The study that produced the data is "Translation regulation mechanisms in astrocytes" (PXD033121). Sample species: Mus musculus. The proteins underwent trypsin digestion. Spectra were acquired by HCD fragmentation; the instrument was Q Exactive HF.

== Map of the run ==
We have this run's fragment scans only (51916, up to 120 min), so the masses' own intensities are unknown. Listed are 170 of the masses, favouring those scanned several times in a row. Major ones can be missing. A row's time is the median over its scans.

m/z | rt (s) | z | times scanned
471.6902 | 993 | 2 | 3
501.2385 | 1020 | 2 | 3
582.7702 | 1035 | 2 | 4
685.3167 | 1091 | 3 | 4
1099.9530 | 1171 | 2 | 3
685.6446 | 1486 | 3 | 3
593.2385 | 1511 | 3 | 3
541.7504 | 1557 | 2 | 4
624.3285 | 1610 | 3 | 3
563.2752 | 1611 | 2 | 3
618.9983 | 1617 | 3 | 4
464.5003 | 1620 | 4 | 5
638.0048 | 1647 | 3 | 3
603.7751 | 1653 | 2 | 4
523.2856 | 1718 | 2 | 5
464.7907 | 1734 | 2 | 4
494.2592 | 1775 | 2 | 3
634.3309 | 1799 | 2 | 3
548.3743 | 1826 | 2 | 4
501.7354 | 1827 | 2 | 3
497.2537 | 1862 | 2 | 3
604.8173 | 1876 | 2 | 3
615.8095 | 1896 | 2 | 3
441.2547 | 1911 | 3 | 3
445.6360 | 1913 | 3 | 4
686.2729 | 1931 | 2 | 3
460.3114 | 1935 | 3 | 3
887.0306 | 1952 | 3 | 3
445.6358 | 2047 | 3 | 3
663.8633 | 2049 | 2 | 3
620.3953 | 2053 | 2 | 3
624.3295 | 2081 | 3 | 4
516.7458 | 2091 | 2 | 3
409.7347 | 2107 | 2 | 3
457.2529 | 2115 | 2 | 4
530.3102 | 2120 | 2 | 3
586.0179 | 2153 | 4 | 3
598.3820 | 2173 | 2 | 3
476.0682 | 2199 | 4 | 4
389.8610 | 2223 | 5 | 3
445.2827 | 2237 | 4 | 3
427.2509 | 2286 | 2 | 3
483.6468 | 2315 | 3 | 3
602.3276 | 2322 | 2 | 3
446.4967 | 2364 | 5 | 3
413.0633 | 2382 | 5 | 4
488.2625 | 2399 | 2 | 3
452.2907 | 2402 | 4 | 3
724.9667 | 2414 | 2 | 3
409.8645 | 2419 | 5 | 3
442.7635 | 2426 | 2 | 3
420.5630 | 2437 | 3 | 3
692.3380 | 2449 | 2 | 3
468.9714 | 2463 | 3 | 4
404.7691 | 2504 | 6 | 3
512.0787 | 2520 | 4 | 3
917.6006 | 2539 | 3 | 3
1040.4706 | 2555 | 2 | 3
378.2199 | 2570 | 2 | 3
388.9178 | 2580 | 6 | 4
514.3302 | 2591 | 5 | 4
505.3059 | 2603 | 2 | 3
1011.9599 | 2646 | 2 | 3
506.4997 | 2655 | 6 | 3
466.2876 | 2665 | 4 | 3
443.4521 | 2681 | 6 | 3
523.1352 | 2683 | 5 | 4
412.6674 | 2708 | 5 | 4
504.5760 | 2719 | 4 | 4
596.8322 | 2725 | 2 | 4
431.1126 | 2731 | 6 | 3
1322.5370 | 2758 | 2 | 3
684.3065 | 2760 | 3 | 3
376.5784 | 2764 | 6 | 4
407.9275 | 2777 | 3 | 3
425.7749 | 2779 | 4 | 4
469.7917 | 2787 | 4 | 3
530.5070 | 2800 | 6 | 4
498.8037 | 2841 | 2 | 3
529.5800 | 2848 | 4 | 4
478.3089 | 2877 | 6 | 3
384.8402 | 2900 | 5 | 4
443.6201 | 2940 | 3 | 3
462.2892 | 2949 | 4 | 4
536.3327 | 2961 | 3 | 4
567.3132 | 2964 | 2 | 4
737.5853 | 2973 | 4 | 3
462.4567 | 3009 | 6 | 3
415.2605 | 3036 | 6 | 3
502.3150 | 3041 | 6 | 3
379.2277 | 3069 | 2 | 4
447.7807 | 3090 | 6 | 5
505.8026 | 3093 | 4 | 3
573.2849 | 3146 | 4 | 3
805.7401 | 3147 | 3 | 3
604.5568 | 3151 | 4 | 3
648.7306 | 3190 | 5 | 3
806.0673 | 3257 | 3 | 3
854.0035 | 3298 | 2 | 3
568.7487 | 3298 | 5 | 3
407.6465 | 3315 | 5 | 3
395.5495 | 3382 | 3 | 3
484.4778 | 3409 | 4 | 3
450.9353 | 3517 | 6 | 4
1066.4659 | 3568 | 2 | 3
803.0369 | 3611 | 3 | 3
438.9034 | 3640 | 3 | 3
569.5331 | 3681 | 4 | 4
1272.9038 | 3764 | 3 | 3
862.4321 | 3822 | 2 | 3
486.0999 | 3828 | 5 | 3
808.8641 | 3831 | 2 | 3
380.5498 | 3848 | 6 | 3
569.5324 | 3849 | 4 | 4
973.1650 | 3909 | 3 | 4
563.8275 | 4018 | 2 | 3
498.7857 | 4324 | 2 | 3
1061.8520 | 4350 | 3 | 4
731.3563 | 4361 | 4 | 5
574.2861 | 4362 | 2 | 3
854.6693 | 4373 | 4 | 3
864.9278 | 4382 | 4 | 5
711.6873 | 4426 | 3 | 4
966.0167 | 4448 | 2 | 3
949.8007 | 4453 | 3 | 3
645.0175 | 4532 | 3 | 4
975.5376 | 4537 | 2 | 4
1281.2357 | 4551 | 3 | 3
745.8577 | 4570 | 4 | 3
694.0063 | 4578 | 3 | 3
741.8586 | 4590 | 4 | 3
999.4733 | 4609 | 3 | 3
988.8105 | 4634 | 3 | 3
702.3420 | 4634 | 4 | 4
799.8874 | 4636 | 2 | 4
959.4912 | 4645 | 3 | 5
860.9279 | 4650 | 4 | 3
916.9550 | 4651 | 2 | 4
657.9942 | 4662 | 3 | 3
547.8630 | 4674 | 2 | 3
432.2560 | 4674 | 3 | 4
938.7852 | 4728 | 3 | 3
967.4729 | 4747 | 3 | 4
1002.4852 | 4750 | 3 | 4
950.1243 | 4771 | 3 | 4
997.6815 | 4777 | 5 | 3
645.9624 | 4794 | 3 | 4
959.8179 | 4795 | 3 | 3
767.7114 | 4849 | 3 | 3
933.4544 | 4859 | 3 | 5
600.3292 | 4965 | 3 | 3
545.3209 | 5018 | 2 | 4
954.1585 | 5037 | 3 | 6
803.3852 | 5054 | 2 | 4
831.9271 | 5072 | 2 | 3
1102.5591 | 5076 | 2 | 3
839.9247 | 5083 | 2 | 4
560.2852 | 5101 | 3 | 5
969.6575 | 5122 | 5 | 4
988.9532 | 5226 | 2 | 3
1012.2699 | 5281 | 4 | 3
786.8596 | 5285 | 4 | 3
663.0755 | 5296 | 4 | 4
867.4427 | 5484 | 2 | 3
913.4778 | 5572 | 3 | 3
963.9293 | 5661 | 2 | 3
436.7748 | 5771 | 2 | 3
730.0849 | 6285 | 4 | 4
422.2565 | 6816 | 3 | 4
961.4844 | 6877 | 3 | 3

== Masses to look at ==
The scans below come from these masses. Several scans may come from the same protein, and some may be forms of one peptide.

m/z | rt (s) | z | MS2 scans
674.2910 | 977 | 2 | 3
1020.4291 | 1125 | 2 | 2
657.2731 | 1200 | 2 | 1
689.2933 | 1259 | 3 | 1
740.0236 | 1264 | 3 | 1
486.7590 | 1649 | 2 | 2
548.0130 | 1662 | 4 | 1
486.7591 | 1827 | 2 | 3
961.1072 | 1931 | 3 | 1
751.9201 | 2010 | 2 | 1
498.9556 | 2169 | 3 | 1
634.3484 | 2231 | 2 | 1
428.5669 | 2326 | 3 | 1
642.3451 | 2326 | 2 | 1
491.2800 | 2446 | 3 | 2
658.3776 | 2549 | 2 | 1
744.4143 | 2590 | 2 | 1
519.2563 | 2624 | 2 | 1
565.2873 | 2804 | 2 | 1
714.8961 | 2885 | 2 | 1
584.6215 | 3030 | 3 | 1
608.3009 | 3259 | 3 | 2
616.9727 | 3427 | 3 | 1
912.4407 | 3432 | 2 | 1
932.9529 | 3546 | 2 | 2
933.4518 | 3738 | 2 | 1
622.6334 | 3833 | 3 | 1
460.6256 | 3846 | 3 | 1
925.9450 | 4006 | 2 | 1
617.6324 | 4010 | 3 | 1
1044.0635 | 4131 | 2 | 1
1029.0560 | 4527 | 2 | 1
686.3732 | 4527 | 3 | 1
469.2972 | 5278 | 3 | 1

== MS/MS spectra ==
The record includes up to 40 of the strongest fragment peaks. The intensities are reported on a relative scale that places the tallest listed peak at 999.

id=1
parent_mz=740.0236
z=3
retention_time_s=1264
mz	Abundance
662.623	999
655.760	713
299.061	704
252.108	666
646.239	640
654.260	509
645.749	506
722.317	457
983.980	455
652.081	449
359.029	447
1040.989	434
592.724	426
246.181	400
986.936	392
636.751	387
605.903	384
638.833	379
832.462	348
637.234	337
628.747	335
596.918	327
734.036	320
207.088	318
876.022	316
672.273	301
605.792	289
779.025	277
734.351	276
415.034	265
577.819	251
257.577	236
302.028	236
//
Top hit: HNSYTC[Carbamidomethyl]EATH[Carbamidomethyl]KTSTSPIVK (20%); HNSYTC[Carbamidomethyl]EATHK[Carbamidomethyl]TSTSPIVK (10%); HNSYTC[Carbamidomethyl]E[Carbamidomethyl]ATHKTSTSPIVK (5%)
From: LC protein (LC, A0A0C6EL31), if the peptide is right
Peak labels under the best match:
y_2	246.181
b_2	252.108
y_10^2	577.819
parent-17^3	734.351
y_8	832.462
y_17^2	983.980
b_17^2	986.936
y_18^2	1040.989

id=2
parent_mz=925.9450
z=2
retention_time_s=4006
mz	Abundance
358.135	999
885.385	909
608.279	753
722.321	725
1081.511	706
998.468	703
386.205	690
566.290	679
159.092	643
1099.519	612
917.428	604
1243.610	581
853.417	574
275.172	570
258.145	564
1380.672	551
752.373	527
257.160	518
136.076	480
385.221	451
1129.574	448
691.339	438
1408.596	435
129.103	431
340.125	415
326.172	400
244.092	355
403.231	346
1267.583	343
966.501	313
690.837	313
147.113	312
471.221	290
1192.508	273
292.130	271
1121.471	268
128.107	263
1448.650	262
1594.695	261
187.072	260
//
Top hit: [Formyl]-ASGNIHNYLTWYQQK (85%)
From: LC protein (LC, A0A0C6EL31)
Peak labels:
y_1-18	129.103
Imm-Y	136.076
y_1	147.113
Imm-W	159.092
b_2	187.072
b_3	244.092
y_2-18	257.160
y_2-17	258.145
y_2	275.172
internal YQ	292.130
b_4-18	340.125
b_4	358.135
y_3-18	385.221
y_3-17	386.205
y_3	403.231
b_5	471.221
y_4	566.290
b_6	608.279
y_10^2	690.837
y_10^2+i	691.339
b_7	722.321
y_5	752.373
y_6	853.417
b_8	885.385
parent-17^2	917.428
y_7	966.501
b_9	998.468
b_10-18	1081.511
b_10	1099.519
y_8	1129.574
y_9	1243.610
b_11-18	1267.583
y_10	1380.672
b_12	1448.650

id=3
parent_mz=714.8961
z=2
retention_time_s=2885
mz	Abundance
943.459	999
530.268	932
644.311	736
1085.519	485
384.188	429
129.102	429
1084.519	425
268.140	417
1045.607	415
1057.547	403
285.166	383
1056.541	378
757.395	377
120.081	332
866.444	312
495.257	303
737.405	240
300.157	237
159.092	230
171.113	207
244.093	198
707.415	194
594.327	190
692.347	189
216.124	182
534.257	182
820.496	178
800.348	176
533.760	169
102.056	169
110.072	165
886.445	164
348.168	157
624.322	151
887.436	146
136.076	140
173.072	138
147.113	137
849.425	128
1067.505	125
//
Top hit: [Gln->pyro-Glu]-QGKSPQLLVYNAK (99%)
From: a variant or close relative of LC protein (LC, A0A0C6EL31)
Peak labels:
y_1-18	129.102
Imm-Y	136.076
y_1	147.113
b_4	384.188
y_4	495.257
y_5	594.327
y_6	707.415
y_7	820.496
y_9	1045.607

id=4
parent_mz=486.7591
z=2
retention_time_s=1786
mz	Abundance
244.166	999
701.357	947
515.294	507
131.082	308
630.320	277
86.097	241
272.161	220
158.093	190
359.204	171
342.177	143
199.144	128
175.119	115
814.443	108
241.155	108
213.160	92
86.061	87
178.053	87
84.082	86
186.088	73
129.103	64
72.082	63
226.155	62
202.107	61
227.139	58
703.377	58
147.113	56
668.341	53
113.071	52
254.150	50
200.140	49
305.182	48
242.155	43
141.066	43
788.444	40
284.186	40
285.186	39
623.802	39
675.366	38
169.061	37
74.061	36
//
Top hit: [Carbamidomethyl]-TLADGVPSR (85%)
From: LC protein (LC, A0A0C6EL31)
Peak labels:
Imm-V	72.082
Imm-T	74.061
Imm-L/I	86.097
a_1	131.082
y_1-17	158.093
y_1	175.119
a_2	244.166
b_2-18	254.150
b_2	272.161
y_3-17	342.177
y_3	359.204
y_5	515.294
y_6	630.320
y_7	701.357
y_8	814.443

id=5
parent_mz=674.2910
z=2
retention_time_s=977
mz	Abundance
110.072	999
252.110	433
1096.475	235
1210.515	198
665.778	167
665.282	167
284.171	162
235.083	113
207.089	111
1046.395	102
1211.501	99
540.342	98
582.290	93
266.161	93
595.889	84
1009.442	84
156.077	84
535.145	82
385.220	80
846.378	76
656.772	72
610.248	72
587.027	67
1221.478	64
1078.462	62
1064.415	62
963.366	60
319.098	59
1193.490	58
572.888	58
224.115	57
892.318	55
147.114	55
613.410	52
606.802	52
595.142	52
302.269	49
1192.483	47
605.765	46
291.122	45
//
Top hit: HNSYTC[Carbamidomethyl]EATHK (99%)
From: LC protein (LC, A0A0C6EL31)
Peak labels:
Imm-H	110.072
y_1	147.114
a_2	224.115
b_2-17	235.083
b_2	252.110
y_2-18	266.161
y_2	284.171
y_3	385.220
y_10^2	605.765
parent-18^2	665.282
parent-17^2	665.778
y_7	846.378
b_7	892.318
b_8	963.366
y_8	1009.442
b_9-18	1046.395
b_9	1064.415
y_9-18	1078.462
y_9	1096.475
y_10-17	1193.490
y_10	1210.515

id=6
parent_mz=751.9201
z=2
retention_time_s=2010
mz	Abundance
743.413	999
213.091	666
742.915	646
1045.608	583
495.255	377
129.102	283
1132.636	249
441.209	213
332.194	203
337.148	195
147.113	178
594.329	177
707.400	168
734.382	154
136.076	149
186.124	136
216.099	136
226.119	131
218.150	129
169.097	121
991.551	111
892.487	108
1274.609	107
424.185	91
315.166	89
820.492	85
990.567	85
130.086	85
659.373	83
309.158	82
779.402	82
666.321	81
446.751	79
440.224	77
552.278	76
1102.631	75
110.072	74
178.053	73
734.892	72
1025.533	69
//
Relative to scan 3, the neutral mass is about 74.05 Da heavier. Shared peaks include scan 3's y_1, y_4, y_5, y_6, y_7 and y_9.
Top hit: QGK[Carbamidomethyl]SPQLLVYNAK (60%); [Carbamidomethyl]-QGKSPQLLVYNAK (10%)
From: a variant or close relative of LC protein (LC, A0A0C6EL31), if the peptide is right
Peak labels under the best match:
y_1-18	129.102
y_1-17	130.086
Imm-Y	136.076
y_1	147.113
y_2	218.150
internal PQ	226.119
y_3-17	315.166
y_3	332.194
b_4-18	440.224
b_4-17	441.209
b_8-17^2	446.751
y_4	495.255
y_5	594.329
y_11^2	659.373
b_6-17	666.321
y_6	707.400
parent-18^2	742.915
parent-17^2	743.413
b_7-17	779.402
y_7	820.492
b_8-17	892.487
b_9-18	990.567
b_9-17	991.551
y_9	1045.608
y_10	1132.636

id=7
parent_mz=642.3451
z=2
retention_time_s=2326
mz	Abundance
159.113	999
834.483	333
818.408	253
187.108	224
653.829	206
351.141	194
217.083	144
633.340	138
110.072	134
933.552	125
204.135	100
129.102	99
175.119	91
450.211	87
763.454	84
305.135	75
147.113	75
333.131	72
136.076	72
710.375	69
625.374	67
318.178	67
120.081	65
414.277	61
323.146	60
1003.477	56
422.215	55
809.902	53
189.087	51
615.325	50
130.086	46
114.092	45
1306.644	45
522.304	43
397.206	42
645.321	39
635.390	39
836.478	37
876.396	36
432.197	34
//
Top hit: [Acetyl]-GGGHVAQIYAIR (75%)
From: Small ribosomal subunit protein uS9 (Rps16, P14131), if the peptide is right
Peak labels:
Imm-H	110.072
Imm-Y	136.076
y_1	175.119
a_4	323.146
b_4-18	333.131
b_4	351.141
a_5	422.215
b_5-18	432.197
b_5	450.211
y_4	522.304
parent-18^2	633.340
y_5	635.390
y_6	763.454
y_7	834.483
y_8	933.552

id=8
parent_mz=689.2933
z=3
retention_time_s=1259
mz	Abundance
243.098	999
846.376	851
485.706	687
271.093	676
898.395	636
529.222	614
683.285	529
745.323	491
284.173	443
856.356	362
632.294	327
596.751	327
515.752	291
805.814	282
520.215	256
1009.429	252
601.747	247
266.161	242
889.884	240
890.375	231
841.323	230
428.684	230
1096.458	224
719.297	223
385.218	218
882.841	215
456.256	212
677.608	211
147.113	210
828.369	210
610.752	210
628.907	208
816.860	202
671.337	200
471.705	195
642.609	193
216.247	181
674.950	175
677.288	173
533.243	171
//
Relative to scan 5, this peptide measures about 718.29 Da heavier. Recurring here: scan 5's y_1, y_2, y_3, y_7, y_8 and y_9.
Top hit: [Delta:H(2)C(2)]-DEYERHNSYTC[Carbamidomethyl]EATHK (90%)
From: LC protein (LC, A0A0C6EL31)
Peak labels:
y_1	147.113
a_2	243.098
y_2-18	266.161
b_2	271.093
y_2	284.173
y_3	385.218
b_6^2	428.684
y_4	456.256
b_7^2	485.706
b_8-18^2	520.215
b_8^2	529.222
y_10-18^2	596.751
b_9-18^2	601.747
b_9^2	610.752
parent-18^3	683.285
b_5	719.297
y_6	745.323
b_12^2	805.814
y_13^2	816.860
y_7-18	828.369
b_13^2	841.323
y_7	846.376
b_6	856.356
b_14-18^2	882.841
y_14-17^2	889.884
y_14^2	898.395
y_8	1009.429
y_9	1096.458

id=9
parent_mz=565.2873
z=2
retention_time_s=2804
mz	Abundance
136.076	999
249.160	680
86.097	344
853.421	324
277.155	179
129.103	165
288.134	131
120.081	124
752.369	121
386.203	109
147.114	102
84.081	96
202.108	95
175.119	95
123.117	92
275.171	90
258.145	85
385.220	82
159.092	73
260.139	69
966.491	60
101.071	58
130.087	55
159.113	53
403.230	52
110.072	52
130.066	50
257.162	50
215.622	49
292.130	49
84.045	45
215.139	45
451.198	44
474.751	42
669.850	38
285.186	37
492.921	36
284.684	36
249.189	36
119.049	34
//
Compared with scan 2, this peptide measures about 721.32 Da lighter. The peaks in common include scan 2's y_1, y_2, y_3, y_5, y_6 and y_7. Moved by the same mass: that scan's b_9 to 277.155 (b_2 here).
Top hit: YLTWYQQK (99%)
From: LC protein (LC, A0A0C6EL31)
Peak labels:
Imm-Q-17	84.045
Imm-K-17	84.081
Imm-L/I	86.097
Imm-Q	101.071
y_1-18	129.103
y_1-17	130.087
Imm-Y	136.076
y_1	147.114
Imm-W	159.092
internal LT	215.139
a_2	249.160
y_2-18	257.162
y_2-17	258.145
internal TW-28	260.139
y_2	275.171
b_2	277.155
internal TW	288.134
internal YQ	292.130
y_3-18	385.220
y_3-17	386.203
y_3	403.230
internal TWY	451.198
y_7-18^2	474.751
y_5	752.369
y_6	853.421
y_7	966.491

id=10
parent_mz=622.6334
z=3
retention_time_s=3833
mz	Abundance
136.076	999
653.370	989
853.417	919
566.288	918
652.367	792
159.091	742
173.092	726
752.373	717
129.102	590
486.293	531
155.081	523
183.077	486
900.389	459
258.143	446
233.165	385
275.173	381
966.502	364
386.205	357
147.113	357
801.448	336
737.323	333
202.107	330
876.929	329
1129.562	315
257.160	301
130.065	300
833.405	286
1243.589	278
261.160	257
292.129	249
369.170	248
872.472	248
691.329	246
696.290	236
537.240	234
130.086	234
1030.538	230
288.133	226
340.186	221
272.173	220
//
Against scan 2, the neutral mass is about 15.00 Da heavier. The peaks in common include scan 2's y_1, y_2, y_4, y_5, y_6, y_7, y_8 and y_9. Moved by the same mass: scan 2's b_7 to 737.323, b_8 to 900.389.
Top hit: [Carbamyl]-ASGNIHNYLTWYQQK (80%)
From: LC protein (LC, A0A0C6EL31), if the peptide is right
Peak labels:
y_1-18	129.102
y_1-17	130.086
Imm-Y	136.076
y_1	147.113
Imm-W	159.091
y_2-18	257.160
y_2-17	258.143
y_2	275.173
internal TW	288.133
internal YQ	292.129
b_7^2	369.170
y_3-17	386.205
y_4	566.288
b_7	737.323
y_5	752.373
y_6	853.417
b_8	900.389
y_7	966.502
y_8	1129.562
y_9	1243.589

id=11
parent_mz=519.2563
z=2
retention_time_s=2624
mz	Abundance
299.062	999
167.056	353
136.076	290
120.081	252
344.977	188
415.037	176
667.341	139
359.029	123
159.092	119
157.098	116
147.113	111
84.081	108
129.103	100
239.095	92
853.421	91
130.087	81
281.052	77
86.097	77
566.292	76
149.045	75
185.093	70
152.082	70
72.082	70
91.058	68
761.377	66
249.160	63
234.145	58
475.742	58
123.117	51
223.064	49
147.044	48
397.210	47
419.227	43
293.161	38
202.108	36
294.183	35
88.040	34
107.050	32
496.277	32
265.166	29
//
Top hit: SPWTFGGGTK (99%)
From: a variant or close relative of LC protein (LC, A0A0C6EL31)
Peak labels:
Imm-K-17	84.081
Imm-F	120.081
y_1-18	129.103
y_1-17	130.087
y_1	147.113
a_2	157.098
Imm-W	159.092
b_2	185.093
y_5	419.227
y_9^2	475.742
y_6	566.292
y_7	667.341
y_8	853.421

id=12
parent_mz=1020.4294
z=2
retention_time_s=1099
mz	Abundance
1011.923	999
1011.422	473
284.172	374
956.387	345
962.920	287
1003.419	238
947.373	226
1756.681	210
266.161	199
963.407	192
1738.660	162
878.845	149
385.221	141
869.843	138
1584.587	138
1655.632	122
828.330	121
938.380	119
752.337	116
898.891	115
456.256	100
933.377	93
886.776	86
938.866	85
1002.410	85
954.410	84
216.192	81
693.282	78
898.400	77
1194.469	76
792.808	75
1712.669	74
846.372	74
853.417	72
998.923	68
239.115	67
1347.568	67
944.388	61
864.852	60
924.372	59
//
Relative to scan 8, this peptide measures about 26.01 Da lighter. The peaks in common include scan 8's y_2, y_3, y_4, y_7 and y_14^2. Moved by the same mass, divided by the ion's charge: scan 8's b_5 to 693.282, b_12^2 to 792.808, b_13^2 to 828.330.
Top hit: DEYERHNSYTC[Carbamidomethyl]EATHK (99%)
From: LC protein (LC, A0A0C6EL31)
Peak labels:
internal TH	239.115
y_2-18	266.161
y_2	284.172
y_3	385.221
y_4	456.256
b_5	693.282
y_12^2	752.337
b_12^2	792.808
b_13^2	828.330
y_7	846.372
b_14-18^2	869.843
b_14^2	878.845
y_14^2	898.400
b_15-18^2	938.380
b_15-17^2	938.866
b_7	944.388
b_15^2	947.373
y_15-17^2	954.410
y_15^2	962.920
parent-18^2	1011.422
parent-17^2	1011.923
b_9	1194.469
y_11	1347.568
b_12	1584.587
b_13	1655.632
b_14-18	1738.660
b_14	1756.681

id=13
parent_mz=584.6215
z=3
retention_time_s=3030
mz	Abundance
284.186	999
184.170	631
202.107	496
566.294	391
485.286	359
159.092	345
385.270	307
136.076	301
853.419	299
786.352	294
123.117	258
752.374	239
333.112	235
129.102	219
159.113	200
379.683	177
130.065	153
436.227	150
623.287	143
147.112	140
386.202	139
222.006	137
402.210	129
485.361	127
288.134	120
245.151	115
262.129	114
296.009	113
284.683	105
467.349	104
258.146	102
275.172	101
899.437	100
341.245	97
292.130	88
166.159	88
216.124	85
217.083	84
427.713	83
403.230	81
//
Relative to scan 9, this peptide measures about 622.28 Da heavier. Recurring here: that scan's y_1, y_2, y_3, y_5 and y_6. Moved by the same mass: scan 9's b_2 to 899.437 (b_8 here).
Top hit: SGNIHNYLTWYQQK (99%)
From: LC protein (LC, A0A0C6EL31)
Peak labels:
y_1-18	129.102
Imm-Y	136.076
y_1	147.112
Imm-W	159.092
y_2-17	258.146
y_2	275.172
y_3-17	386.202
y_3	403.230
y_4	566.294
b_6	623.287
y_5	752.374
b_7	786.352
y_6	853.419
b_8	899.437

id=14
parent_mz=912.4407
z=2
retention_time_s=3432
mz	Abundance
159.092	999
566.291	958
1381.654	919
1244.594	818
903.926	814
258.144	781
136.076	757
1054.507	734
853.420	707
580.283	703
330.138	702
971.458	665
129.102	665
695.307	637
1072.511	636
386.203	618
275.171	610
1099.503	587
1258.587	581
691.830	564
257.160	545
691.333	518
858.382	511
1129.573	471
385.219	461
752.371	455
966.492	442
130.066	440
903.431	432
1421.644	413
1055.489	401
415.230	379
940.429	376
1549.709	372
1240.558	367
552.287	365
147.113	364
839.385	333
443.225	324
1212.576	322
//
Relative to scan 2, the neutral mass is about 27.01 Da lighter. Shared peaks include that scan's y_1, y_2, y_4, y_5, y_6, y_7 and y_8. Moved by the same mass: that scan's b_7 to 695.307, b_8 to 858.382, b_9 to 971.458, b_10 to 1072.511, b_12 to 1421.644.
Top hit: ASGNIHN[Deamidated]YLTWYQQK (99%)
From: LC protein (LC, A0A0C6EL31)
Peak labels:
y_1-18	129.102
Imm-Y	136.076
y_1	147.113
Imm-W	159.092
y_2-18	257.160
y_2-17	258.144
y_2	275.171
b_4	330.138
y_3-18	385.219
y_3-17	386.203
a_5	415.230
b_5	443.225
a_6	552.287
y_4	566.291
b_6	580.283
y_10^2	691.333
y_10^2+i	691.830
b_7	695.307
y_5	752.371
b_14^2	839.385
y_6	853.420
b_8	858.382
parent-18^2	903.431
parent-17^2	903.926
y_7	966.492
b_9	971.458
b_10-18	1054.507
b_10-17	1055.489
b_10	1072.511
y_8	1129.573
b_11-18	1240.558
y_9	1244.594
b_11	1258.587
y_10	1381.654
b_12	1421.644
b_13	1549.709

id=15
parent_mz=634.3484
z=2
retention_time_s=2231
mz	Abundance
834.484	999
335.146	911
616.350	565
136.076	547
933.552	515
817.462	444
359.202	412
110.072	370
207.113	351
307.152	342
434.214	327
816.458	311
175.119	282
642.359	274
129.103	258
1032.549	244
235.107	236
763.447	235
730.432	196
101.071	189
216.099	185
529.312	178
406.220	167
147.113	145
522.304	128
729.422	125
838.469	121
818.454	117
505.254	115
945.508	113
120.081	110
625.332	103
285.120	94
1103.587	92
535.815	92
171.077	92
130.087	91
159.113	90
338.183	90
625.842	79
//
Top hit: [Delta:H(2)C(2)]-GGGHVAQIYAIR (80%)
From: Small ribosomal subunit protein uS9 (Rps16, P14131), if the peptide is right
Peak labels:
Imm-Q	101.071
Imm-H	110.072
Imm-Y	136.076
y_1	175.119
internal YA-28	207.113
internal YA	235.107
a_4	307.152
b_4	335.146
a_5	406.220
b_5	434.214
b_6	505.254
y_4	522.304
y_9^2	535.815
parent-17^2	625.842
y_6	763.447
y_7-17	817.462
y_7	834.484
y_8	933.552

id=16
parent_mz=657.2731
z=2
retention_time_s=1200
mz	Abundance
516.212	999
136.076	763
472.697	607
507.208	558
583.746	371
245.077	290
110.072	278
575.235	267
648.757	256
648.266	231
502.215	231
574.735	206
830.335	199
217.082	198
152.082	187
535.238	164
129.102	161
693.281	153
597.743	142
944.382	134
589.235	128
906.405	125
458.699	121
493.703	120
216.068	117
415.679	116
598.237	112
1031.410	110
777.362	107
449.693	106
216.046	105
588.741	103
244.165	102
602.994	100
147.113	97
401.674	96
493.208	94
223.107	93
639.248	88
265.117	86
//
Against scan 12, the neutral mass is about 726.31 Da lighter. Shared peaks include scan 12's b_5 and b_7. Shifted by that mass, divided by the ion's charge: scan 12's y_14^2 to 535.238 (y_8^2 here).
Top hit: DEYERHNSYT (99%)
From: LC protein (LC, A0A0C6EL31)
Peak labels:
Imm-H	110.072
Imm-Y	136.076
a_2	217.082
b_2	245.077
y_2-18	265.117
b_6^2	415.679
b_7^2	472.697
b_8-18^2	507.208
b_8^2	516.212
y_8^2	535.238
b_9-18^2	588.741
b_9-17^2	589.235
b_9^2	597.743
parent-18^2	648.266
parent-17^2	648.757
b_5	693.281
y_6	777.362
b_6	830.335
y_7	906.405
b_7	944.382
b_8	1031.410

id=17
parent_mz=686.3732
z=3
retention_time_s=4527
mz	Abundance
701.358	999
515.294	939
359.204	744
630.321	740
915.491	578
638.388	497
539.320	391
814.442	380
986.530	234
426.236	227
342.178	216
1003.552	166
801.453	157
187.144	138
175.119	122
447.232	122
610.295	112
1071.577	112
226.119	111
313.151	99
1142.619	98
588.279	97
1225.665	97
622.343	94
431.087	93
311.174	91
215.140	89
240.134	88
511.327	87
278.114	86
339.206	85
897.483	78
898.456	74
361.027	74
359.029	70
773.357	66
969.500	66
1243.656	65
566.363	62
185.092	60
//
Against scan 4, the neutral mass is about 1084.59 Da heavier. Shared peaks include that scan's y_1, y_3, y_5, y_6, y_7 and y_8.
Top hit: SPQLLVYNAK[Formyl]TLADGVPSR (90%)
From: a variant or close relative of LC protein (LC, A0A0C6EL31)
Peak labels:
y_1	175.119
b_2	185.092
internal TL-28	187.144
internal TL	215.140
internal PQ	226.119
internal YN	278.114
b_3	313.151
internal PQL	339.206
y_3-17	342.178
y_3	359.204
b_4	426.236
a_5	511.327
y_5	515.294
b_5	539.320
b_11^2	622.343
y_6	630.321
b_6	638.388
y_7	701.358
b_7	801.453
y_8	814.442
b_8-18	897.483
b_8	915.491
b_9-17	969.500
b_9	986.530
y_10	1071.577
b_10	1142.619
b_11-18	1225.665
b_11	1243.656

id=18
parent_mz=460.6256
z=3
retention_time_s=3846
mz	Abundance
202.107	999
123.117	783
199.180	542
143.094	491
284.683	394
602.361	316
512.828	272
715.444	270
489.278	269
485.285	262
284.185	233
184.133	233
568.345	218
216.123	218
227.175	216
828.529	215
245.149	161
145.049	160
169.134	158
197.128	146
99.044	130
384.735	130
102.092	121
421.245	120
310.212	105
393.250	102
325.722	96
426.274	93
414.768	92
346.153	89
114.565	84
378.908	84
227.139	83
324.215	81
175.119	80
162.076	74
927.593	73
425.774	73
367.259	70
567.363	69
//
Top hit: LLEPVLLLGKER (99%)
From: Small ribosomal subunit protein uS9 (Rps16, P14131)
Peak labels:
y_1	175.119
a_2	199.180
b_2	227.175
internal PVL	310.212
y_7^2	414.768
y_4	489.278
y_9^2	512.828
y_10-18^2	568.345
y_5	602.361
y_6	715.444
y_7	828.529
y_8	927.593

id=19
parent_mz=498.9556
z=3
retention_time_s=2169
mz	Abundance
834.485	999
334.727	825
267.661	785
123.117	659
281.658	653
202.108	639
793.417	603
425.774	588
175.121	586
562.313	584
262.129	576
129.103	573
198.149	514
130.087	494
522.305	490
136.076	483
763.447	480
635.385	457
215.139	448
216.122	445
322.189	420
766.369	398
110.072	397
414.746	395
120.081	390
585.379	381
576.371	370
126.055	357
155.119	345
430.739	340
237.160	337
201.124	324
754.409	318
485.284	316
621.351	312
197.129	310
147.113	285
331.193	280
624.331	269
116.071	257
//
Top hit: [Delta:H(2)C(2)]-VKGGGHVAQIYAIR (85%)
From: Small ribosomal subunit protein uS9 (Rps16, P14131)
Peak labels:
Imm-H	110.072
Imm-Y	136.076
y_1	175.121
b_2-17	237.160
b_6^2	281.658
b_7-18^2	322.189
b_7^2	331.193
b_9^2	430.739
y_4	522.305
b_6	562.313
y_12^2	621.351
y_5	635.385
y_6	763.447
y_7	834.485

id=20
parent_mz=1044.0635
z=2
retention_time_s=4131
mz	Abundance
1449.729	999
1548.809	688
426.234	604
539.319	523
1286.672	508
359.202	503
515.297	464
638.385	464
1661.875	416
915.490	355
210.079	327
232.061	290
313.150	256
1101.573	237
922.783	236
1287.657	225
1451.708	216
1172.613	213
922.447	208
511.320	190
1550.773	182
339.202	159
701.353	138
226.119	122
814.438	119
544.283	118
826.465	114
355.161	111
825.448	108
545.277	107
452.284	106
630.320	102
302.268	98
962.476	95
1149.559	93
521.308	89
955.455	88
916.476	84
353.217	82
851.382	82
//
Compared with scan 17, the neutral mass is about 30.01 Da heavier. The peaks in common include that scan's b_5, b_6, b_8, y_3, y_5, y_6, y_7 and y_8. Moved by the same mass: that scan's b_10 to 1172.613, y_10 to 1101.573.
Top hit: SPQLLVYNAK[Carboxymethyl]TLADGVPSR (75%)
From: a variant or close relative of LC protein (LC, A0A0C6EL31), if the peptide is right
Peak labels:
internal PQ	226.119
b_3	313.150
internal PQL	339.202
y_3	359.202
b_4	426.234
internal PQLL	452.284
a_5	511.320
y_5	515.297
b_5-18	521.308
b_5	539.319
y_6	630.320
b_6	638.385
y_7	701.353
y_8	814.438
b_8	915.490
y_10	1101.573
b_10	1172.613
y_12	1286.672
y_13	1449.729
y_14	1548.809
y_15	1661.875

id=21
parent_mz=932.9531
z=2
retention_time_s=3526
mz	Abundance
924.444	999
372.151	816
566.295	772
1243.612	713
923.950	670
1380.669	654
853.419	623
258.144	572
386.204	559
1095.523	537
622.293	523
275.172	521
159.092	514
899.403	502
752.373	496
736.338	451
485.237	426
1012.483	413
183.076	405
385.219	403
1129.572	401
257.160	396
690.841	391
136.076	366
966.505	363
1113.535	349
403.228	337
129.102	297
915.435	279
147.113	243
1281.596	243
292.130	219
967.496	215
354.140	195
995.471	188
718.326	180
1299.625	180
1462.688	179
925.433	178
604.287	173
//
Compared with scan 2, the neutral mass is about 14.02 Da heavier. Recurring here: scan 2's y_4, y_5, y_6, y_7, y_8, y_9, y_10 and y_10^2. Shifted by that mass: that scan's b_4 to 372.151, b_5 to 485.237, b_6 to 622.293, b_7 to 736.338, b_8 to 899.403.
Top hit: [Acetyl]-ASGNIHNYLTWYQQK (90%)
From: LC protein (LC, A0A0C6EL31)
Peak labels:
y_1-18	129.102
Imm-Y	136.076
y_1	147.113
Imm-W	159.092
b_2-18	183.076
y_2-18	257.160
y_2-17	258.144
y_2	275.172
internal YQ	292.130
b_4-18	354.140
b_4	372.151
y_3-18	385.219
y_3-17	386.204
y_3	403.228
b_5	485.237
y_4	566.295
b_6-18	604.287
b_6	622.293
y_10^2	690.841
b_7-18	718.326
b_7	736.338
y_5	752.373
y_6	853.419
b_8	899.403
parent-18^2	923.950
parent-17^2	924.444
y_7	966.505
b_9-17	995.471
b_9	1012.483
b_10-18	1095.523
b_10	1113.535
y_8	1129.572
y_9	1243.612
b_11-18	1281.596
b_11	1299.625
y_10	1380.669
b_12	1462.688

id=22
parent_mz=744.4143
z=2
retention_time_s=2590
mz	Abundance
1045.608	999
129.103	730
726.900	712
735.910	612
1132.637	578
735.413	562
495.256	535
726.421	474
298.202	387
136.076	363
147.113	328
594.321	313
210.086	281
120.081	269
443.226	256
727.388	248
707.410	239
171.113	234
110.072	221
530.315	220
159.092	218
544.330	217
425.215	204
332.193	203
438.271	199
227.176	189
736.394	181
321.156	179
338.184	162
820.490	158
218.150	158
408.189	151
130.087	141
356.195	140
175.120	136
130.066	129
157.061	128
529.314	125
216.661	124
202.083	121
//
Relative to scan 3, this peptide measures about 59.04 Da heavier. Shared peaks include that scan's y_1, y_4, y_5, y_6, y_7 and y_9. Moved by the same mass: that scan's b_4 to 443.226.
Top hit: [Acetyl]-QGKSPQLLVYNAK (85%)
From: a variant or close relative of LC protein (LC, A0A0C6EL31)
Peak labels:
y_1-18	129.103
y_1-17	130.087
Imm-Y	136.076
y_1	147.113
b_2-18	210.086
y_2	218.150
internal LL	227.176
y_3	332.193
b_3-18	338.184
b_3	356.195
b_4-18	425.215
b_4	443.226
y_4	495.256
y_5	594.321
y_6	707.410
parent-18^2	735.413
parent-17^2	735.910
y_7	820.490
y_9	1045.608
y_10	1132.637

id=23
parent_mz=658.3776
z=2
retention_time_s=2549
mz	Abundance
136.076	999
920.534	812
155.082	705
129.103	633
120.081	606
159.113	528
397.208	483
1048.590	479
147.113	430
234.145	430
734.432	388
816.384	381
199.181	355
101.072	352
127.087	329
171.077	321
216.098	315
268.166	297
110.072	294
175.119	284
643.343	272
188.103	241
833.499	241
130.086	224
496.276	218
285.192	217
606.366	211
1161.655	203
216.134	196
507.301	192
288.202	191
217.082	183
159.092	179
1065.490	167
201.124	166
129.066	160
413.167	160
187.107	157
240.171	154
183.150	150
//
Top hit: GPLQSVQVFGRK (99%)
From: Small ribosomal subunit protein uS9 (Rps16, P14131)
Peak labels:
Imm-Q	101.072
Imm-F	120.081
a_2	127.087
y_1-18	129.103
y_1-17	130.086
y_1	147.113
b_2	155.082
a_3	240.171
b_3	268.166
y_4	507.301
y_5	606.366
y_6	734.432
y_7	833.499
y_8	920.534
y_9	1048.590

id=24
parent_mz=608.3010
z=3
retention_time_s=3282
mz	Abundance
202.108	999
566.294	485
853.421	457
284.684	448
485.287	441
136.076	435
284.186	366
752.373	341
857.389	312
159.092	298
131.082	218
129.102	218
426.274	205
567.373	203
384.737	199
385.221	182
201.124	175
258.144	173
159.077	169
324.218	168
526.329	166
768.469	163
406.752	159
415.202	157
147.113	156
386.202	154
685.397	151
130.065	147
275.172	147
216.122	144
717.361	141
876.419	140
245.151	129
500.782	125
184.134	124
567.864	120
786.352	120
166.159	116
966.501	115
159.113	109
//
Against scan 14, this peptide measures about 0.99 Da lighter. Recurring here: that scan's y_1, y_2, y_4, y_5, y_6 and y_7. Shifted by that mass: scan 14's b_8 to 857.389.
Top hit: ASGNIHNYLTWYQQK (99%)
From: LC protein (LC, A0A0C6EL31)
Peak labels:
y_1-18	129.102
a_2	131.082
Imm-Y	136.076
y_1	147.113
b_2	159.077
Imm-W	159.092
y_2-17	258.144
y_2	275.172
y_3-18	385.221
y_3-17	386.202
y_4	566.294
y_5	752.373
y_6	853.421
b_8	857.389
y_7	966.501

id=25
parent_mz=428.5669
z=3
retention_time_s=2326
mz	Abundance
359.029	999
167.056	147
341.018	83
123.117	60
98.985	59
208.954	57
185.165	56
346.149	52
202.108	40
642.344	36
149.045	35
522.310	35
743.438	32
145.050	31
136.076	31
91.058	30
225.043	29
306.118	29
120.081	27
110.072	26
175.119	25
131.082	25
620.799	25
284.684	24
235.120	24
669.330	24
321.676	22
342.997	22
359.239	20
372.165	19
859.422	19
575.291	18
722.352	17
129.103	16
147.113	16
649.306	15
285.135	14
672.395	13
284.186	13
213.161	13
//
Top hit: [Acetyl]-GGGHVAQIYAIR (35%)
From: Small ribosomal subunit protein uS9 (Rps16, P14131), if the peptide is right
Peak labels:
Imm-H	110.072
Imm-Y	136.076
y_1	175.119
y_3	359.239
y_4	522.310
parent^2	642.344
b_7	649.306

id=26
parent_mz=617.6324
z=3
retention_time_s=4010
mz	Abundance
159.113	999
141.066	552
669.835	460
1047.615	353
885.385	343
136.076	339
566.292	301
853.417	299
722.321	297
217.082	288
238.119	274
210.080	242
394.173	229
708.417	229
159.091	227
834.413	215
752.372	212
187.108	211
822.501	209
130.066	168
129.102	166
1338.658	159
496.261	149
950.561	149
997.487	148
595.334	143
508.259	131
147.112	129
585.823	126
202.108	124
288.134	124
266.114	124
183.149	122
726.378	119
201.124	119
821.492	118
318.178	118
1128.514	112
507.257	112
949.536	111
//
Top hit: [Formyl]-ASGNIHNYLTWYQQK (30%); AS[Formyl]GNIHNYLTWYQQK (5%)
From: LC protein (LC, A0A0C6EL31), if the peptide is right
Peak labels under the best match:
y_1-18	129.102
Imm-Y	136.076
y_1	147.112
Imm-W	159.091
y_4	566.292
b_7	722.321
y_5	752.372
y_6	853.417
b_8	885.385

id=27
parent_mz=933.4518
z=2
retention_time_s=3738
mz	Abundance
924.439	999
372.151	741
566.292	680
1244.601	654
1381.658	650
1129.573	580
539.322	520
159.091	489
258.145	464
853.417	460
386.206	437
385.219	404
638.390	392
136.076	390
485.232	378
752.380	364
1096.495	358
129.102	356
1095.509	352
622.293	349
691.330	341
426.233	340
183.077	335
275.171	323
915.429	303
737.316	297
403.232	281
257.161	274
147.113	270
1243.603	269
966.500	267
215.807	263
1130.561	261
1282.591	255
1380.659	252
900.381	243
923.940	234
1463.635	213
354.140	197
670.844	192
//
Relative to scan 24, the neutral mass is about 43.01 Da heavier. Shared peaks include scan 24's y_1, y_2, y_4, y_5, y_6 and y_7. Shifted by that mass: scan 24's b_8 to 900.381.
Top hit: [Carbamyl]-ASGNIHNYLTWYQQK (70%)
From: LC protein (LC, A0A0C6EL31), if the peptide is right
Peak labels:
y_1-18	129.102
Imm-Y	136.076
y_1	147.113
Imm-W	159.091
y_2-18	257.161
y_2-17	258.145
y_2	275.171
y_3-18	385.219
y_3-17	386.206
y_3	403.232
y_4	566.292
y_5	752.380
y_6	853.417
b_8	900.381
parent-18^2	924.439
y_7	966.500
b_10-18	1096.495
y_8	1129.573
y_9	1243.603
b_11-18	1282.591
y_10	1380.659

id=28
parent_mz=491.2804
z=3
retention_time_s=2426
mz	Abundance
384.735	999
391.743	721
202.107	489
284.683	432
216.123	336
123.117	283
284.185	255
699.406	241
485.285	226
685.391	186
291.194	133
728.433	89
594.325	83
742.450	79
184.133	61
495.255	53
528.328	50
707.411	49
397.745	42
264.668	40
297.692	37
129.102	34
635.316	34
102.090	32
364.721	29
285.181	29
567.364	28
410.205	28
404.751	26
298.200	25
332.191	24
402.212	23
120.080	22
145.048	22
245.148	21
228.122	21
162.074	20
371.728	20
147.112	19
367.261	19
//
Top hit: [Delta:H(2)C(2)]-QGKSPQLLVYNAK (35%)
From: a variant or close relative of LC protein (LC, A0A0C6EL31), if the peptide is right
Peak labels:
y_1-18	129.102
y_1	147.112
y_3	332.191
b_4-17	410.205
parent-18^3	485.285
y_4	495.255
y_5	594.325
b_6-17	635.316
y_6	707.411

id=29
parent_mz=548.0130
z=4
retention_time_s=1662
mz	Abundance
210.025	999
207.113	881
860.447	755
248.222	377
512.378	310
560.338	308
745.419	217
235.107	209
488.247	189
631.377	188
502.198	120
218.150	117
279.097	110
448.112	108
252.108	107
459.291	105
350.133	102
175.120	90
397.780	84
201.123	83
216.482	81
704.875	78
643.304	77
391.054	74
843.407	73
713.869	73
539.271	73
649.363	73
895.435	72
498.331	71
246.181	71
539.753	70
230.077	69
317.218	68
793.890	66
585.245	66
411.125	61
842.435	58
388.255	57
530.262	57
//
Top hit: not identified

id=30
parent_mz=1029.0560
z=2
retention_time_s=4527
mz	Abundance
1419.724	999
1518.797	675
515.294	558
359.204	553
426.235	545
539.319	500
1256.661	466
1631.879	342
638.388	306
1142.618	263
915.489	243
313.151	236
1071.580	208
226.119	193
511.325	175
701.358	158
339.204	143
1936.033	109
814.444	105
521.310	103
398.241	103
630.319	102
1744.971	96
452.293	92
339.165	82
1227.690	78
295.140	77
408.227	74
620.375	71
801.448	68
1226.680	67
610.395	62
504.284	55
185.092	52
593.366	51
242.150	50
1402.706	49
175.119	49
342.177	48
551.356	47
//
The same neutral mass as scan 17, in a different charge state and at about the same time. Recurring here: that scan's b_10, y_1, y_3, y_5, y_6, y_7, y_8 and y_10.
Top hit: SPQLLVYNAK[Formyl]TLADGVPSR (90%)
From: a variant or close relative of LC protein (LC, A0A0C6EL31)
Peak labels:
y_1	175.119
b_2	185.092
internal PQ	226.119
internal QL	242.150
b_3-18	295.140
b_3	313.151
internal PQL	339.204
y_3-17	342.177
y_3	359.204
a_4	398.241
b_4-18	408.227
b_4	426.235
a_5	511.325
y_5	515.294
b_5-18	521.310
b_5	539.319
internal PQLLV	551.356
a_6	610.395
b_6-18	620.375
y_6	630.319
b_6	638.388
y_7	701.358
b_7	801.448
y_8	814.444
b_8	915.489
y_10	1071.580
b_10	1142.618
y_12	1256.661
y_13-17	1402.706
y_13	1419.724
y_14	1518.797
y_15	1631.879
y_16	1744.971

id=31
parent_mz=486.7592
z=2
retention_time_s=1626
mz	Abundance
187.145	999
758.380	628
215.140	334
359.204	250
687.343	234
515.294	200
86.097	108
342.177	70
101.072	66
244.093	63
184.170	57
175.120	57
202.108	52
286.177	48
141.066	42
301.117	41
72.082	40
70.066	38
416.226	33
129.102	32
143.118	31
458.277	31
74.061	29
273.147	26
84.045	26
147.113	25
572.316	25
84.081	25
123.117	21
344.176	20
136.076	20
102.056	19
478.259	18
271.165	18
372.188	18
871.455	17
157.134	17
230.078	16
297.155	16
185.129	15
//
The same precursor as scan 4, but 3 min earlier. A modification may sit on another residue here, which would move the fragments between the two sites. Shared peaks include scan 4's y_1, y_3 and y_5.
Top hit: TLAD[Carbamidomethyl]GVPSR (75%)
From: LC protein (LC, A0A0C6EL31), if the peptide is right
Peak labels:
Imm-P	70.066
Imm-V	72.082
a_1	74.061
Imm-L/I	86.097
internal LA-28	157.134
y_1	175.120
internal LA	185.129
a_2	187.145
b_2	215.140
internal D[Carbamidomethyl]G	230.078
internal AD[Carbamidomethyl]	244.093
b_3	286.177
internal AD[Carbamidomethyl]G	301.117
y_3-17	342.177
y_6^2	344.176
y_3	359.204
y_4	458.277
y_5	515.294
y_6	687.343
y_7	758.380

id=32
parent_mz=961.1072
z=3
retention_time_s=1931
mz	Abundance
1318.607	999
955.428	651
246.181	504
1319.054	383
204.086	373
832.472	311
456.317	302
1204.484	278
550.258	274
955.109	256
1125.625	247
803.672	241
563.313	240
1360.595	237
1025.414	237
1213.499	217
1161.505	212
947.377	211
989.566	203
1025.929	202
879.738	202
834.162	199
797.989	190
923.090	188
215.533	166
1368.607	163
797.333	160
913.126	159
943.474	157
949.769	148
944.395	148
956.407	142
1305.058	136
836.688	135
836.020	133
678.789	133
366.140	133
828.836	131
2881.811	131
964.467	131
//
Top hit: DEYERHNSYTC[Carbamidomethyl]EATHK[Formyl]TSTSPIVK (40%)
From: LC protein (LC, A0A0C6EL31), if the peptide is right
Peak labels:
y_2	246.181
y_4	456.317
y_10^2	563.313
y_8	832.472
b_7	944.395
b_15^2	947.377
parent-18^3	955.109
parent-17^3	955.428
b_16^2	1025.414
y_10	1125.625
b_20-18^2	1204.484
b_20^2	1213.499

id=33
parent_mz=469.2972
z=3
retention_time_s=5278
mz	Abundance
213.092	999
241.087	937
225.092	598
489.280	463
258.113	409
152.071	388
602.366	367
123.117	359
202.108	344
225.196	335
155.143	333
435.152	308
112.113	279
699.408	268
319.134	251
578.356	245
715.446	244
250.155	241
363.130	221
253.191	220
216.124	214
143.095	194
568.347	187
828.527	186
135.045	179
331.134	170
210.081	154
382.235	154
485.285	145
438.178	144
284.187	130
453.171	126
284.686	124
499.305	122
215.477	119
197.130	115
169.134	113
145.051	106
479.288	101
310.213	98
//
Against scan 18, the neutral mass is about 26.01 Da heavier. Recurring here: scan 18's y_4, y_5, y_6 and y_7. Moved by the same mass: that scan's b_2 to 253.191.
Top hit: [Delta:H(2)C(2)]-LLEPVLLLGKER (85%)
From: Small ribosomal subunit protein uS9 (Rps16, P14131)
Peak labels:
a_1	112.113
a_2	225.196
b_2	253.191
internal PVL	310.213
b_3	382.235
b_4	479.288
y_4	489.280
y_10-18^2	568.347
b_5	578.356
y_5	602.366
y_6	715.446
y_7	828.527

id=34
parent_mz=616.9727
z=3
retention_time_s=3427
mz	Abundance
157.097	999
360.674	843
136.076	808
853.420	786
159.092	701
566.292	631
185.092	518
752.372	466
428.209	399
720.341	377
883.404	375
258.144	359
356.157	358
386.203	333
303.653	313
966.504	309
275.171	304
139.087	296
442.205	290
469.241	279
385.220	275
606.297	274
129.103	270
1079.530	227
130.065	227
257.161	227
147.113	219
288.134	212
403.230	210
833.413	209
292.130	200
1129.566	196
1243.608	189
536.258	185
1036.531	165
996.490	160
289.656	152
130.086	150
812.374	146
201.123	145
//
Compared with scan 24, the neutral mass is about 26.02 Da heavier. The peaks in common include that scan's y_1, y_2, y_4, y_5, y_6 and y_7. Shifted by that mass: that scan's b_2 to 185.092, b_8 to 883.404.
Top hit: [Delta:H(2)C(2)]-ASGNIHNYLTWYQQK (85%)
From: LC protein (LC, A0A0C6EL31)
Peak labels:
y_1-18	129.103
y_1-17	130.086
Imm-Y	136.076
y_1	147.113
a_2	157.097
Imm-W	159.092
b_2	185.092
y_2-18	257.161
y_2-17	258.144
y_2	275.171
internal TW	288.134
internal YQ	292.130
b_6^2	303.653
b_4	356.157
b_7^2	360.674
y_3-18	385.220
y_3-17	386.203
y_3	403.230
b_8^2	442.205
b_5	469.241
y_4	566.292
b_6	606.297
b_7	720.341
y_5	752.372
y_6	853.420
b_8	883.404
y_7	966.504
b_9	996.490
b_10-18	1079.530
y_8	1129.566
y_9	1243.608

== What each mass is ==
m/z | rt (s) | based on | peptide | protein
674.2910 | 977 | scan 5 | HNSYTC[Carbamidomethyl]EATHK | LC protein (A0A0C6EL31)
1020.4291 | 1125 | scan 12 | DEYERHNSYTC[Carbamidomethyl]EATHK | LC protein (A0A0C6EL31)
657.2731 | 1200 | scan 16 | DEYERHNSYT | LC protein (A0A0C6EL31)
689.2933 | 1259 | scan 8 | [Delta:H(2)C(2)]-DEYERHNSYTC[Carbamidomethyl]EATHK | LC protein (A0A0C6EL31)
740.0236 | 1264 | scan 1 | HNSYTC[Carbamidomethyl]EATH[Carbamidomethyl]KTSTSPIVK (only a guess) | LC protein (A0A0C6EL31), if the peptide is right
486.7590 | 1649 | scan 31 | TLAD[Carbamidomethyl]GVPSR (uncertain) | LC protein (A0A0C6EL31), if the peptide is right
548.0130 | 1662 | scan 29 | unknown | -
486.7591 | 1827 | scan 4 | [Carbamidomethyl]-TLADGVPSR | LC protein (A0A0C6EL31)
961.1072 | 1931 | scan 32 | DEYERHNSYTC[Carbamidomethyl]EATHK[Formyl]TSTSPIVK (only a guess) | LC protein (A0A0C6EL31), if the peptide is right
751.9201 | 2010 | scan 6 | QGK[Carbamidomethyl]SPQLLVYNAK (uncertain) | a variant or close relative of LC protein (A0A0C6EL31), if the peptide is right
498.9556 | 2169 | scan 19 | [Delta:H(2)C(2)]-VKGGGHVAQIYAIR | Rps16
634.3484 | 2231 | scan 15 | [Delta:H(2)C(2)]-GGGHVAQIYAIR (uncertain) | Rps16, if the peptide is right
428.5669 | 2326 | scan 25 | [Acetyl]-GGGHVAQIYAIR (only a guess) | Rps16, if the peptide is right
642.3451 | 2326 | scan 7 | [Acetyl]-GGGHVAQIYAIR (uncertain) | Rps16, if the peptide is right
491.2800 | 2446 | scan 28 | [Delta:H(2)C(2)]-QGKSPQLLVYNAK (only a guess) | a variant or close relative of LC protein (A0A0C6EL31), if the peptide is right
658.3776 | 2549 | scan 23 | GPLQSVQVFGRK | Rps16
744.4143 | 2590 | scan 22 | [Acetyl]-QGKSPQLLVYNAK | a variant or close relative of LC protein (A0A0C6EL31)
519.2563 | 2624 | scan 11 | SPWTFGGGTK | a variant or close relative of LC protein (A0A0C6EL31)
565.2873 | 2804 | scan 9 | YLTWYQQK | LC protein (A0A0C6EL31)
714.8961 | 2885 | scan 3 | [Gln->pyro-Glu]-QGKSPQLLVYNAK | a variant or close relative of LC protein (A0A0C6EL31)
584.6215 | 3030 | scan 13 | SGNIHNYLTWYQQK | LC protein (A0A0C6EL31)
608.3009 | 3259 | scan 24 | ASGNIHNYLTWYQQK | LC protein (A0A0C6EL31)
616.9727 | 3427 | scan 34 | [Delta:H(2)C(2)]-ASGNIHNYLTWYQQK | LC protein (A0A0C6EL31)
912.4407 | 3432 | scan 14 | ASGNIHN[Deamidated]YLTWYQQK | LC protein (A0A0C6EL31)
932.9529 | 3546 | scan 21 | [Acetyl]-ASGNIHNYLTWYQQK | LC protein (A0A0C6EL31)
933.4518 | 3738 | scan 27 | [Carbamyl]-ASGNIHNYLTWYQQK (uncertain) | LC protein (A0A0C6EL31), if the peptide is right
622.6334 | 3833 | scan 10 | [Carbamyl]-ASGNIHNYLTWYQQK (uncertain) | LC protein (A0A0C6EL31), if the peptide is right
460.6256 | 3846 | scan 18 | LLEPVLLLGKER | Rps16
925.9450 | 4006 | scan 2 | [Formyl]-ASGNIHNYLTWYQQK | LC protein (A0A0C6EL31)
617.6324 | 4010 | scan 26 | [Formyl]-ASGNIHNYLTWYQQK (only a guess) | LC protein (A0A0C6EL31), if the peptide is right
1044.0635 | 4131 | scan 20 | SPQLLVYNAK[Carboxymethyl]TLADGVPSR (uncertain) | a variant or close relative of LC protein (A0A0C6EL31), if the peptide is right
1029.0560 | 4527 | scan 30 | SPQLLVYNAK[Formyl]TLADGVPSR | a variant or close relative of LC protein (A0A0C6EL31)
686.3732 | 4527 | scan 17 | SPQLLVYNAK[Formyl]TLADGVPSR | a variant or close relative of LC protein (A0A0C6EL31)
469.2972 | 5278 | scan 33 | [Delta:H(2)C(2)]-LLEPVLLLGKER | Rps16

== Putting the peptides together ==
- Scans 2, 3, 4, 5, 8, 9, 11, 12, 13, 14, 16, 17, 21, 22, 24, 30 and 34: 10 peptides of LC protein (LC, A0A0C6EL31) or of its close relatives. Scans 1, 6, 10, 20, 26, 27, 28, 31 and 32 may belong here too.
- Scans 18, 19, 23 and 33: 3 peptides of Small ribosomal subunit protein uS9 (Rps16, P14131). These scans cover residues 5-16, 51-62 and 72-85 of its 146 residues. Scans 7, 15 and 25 may belong here too.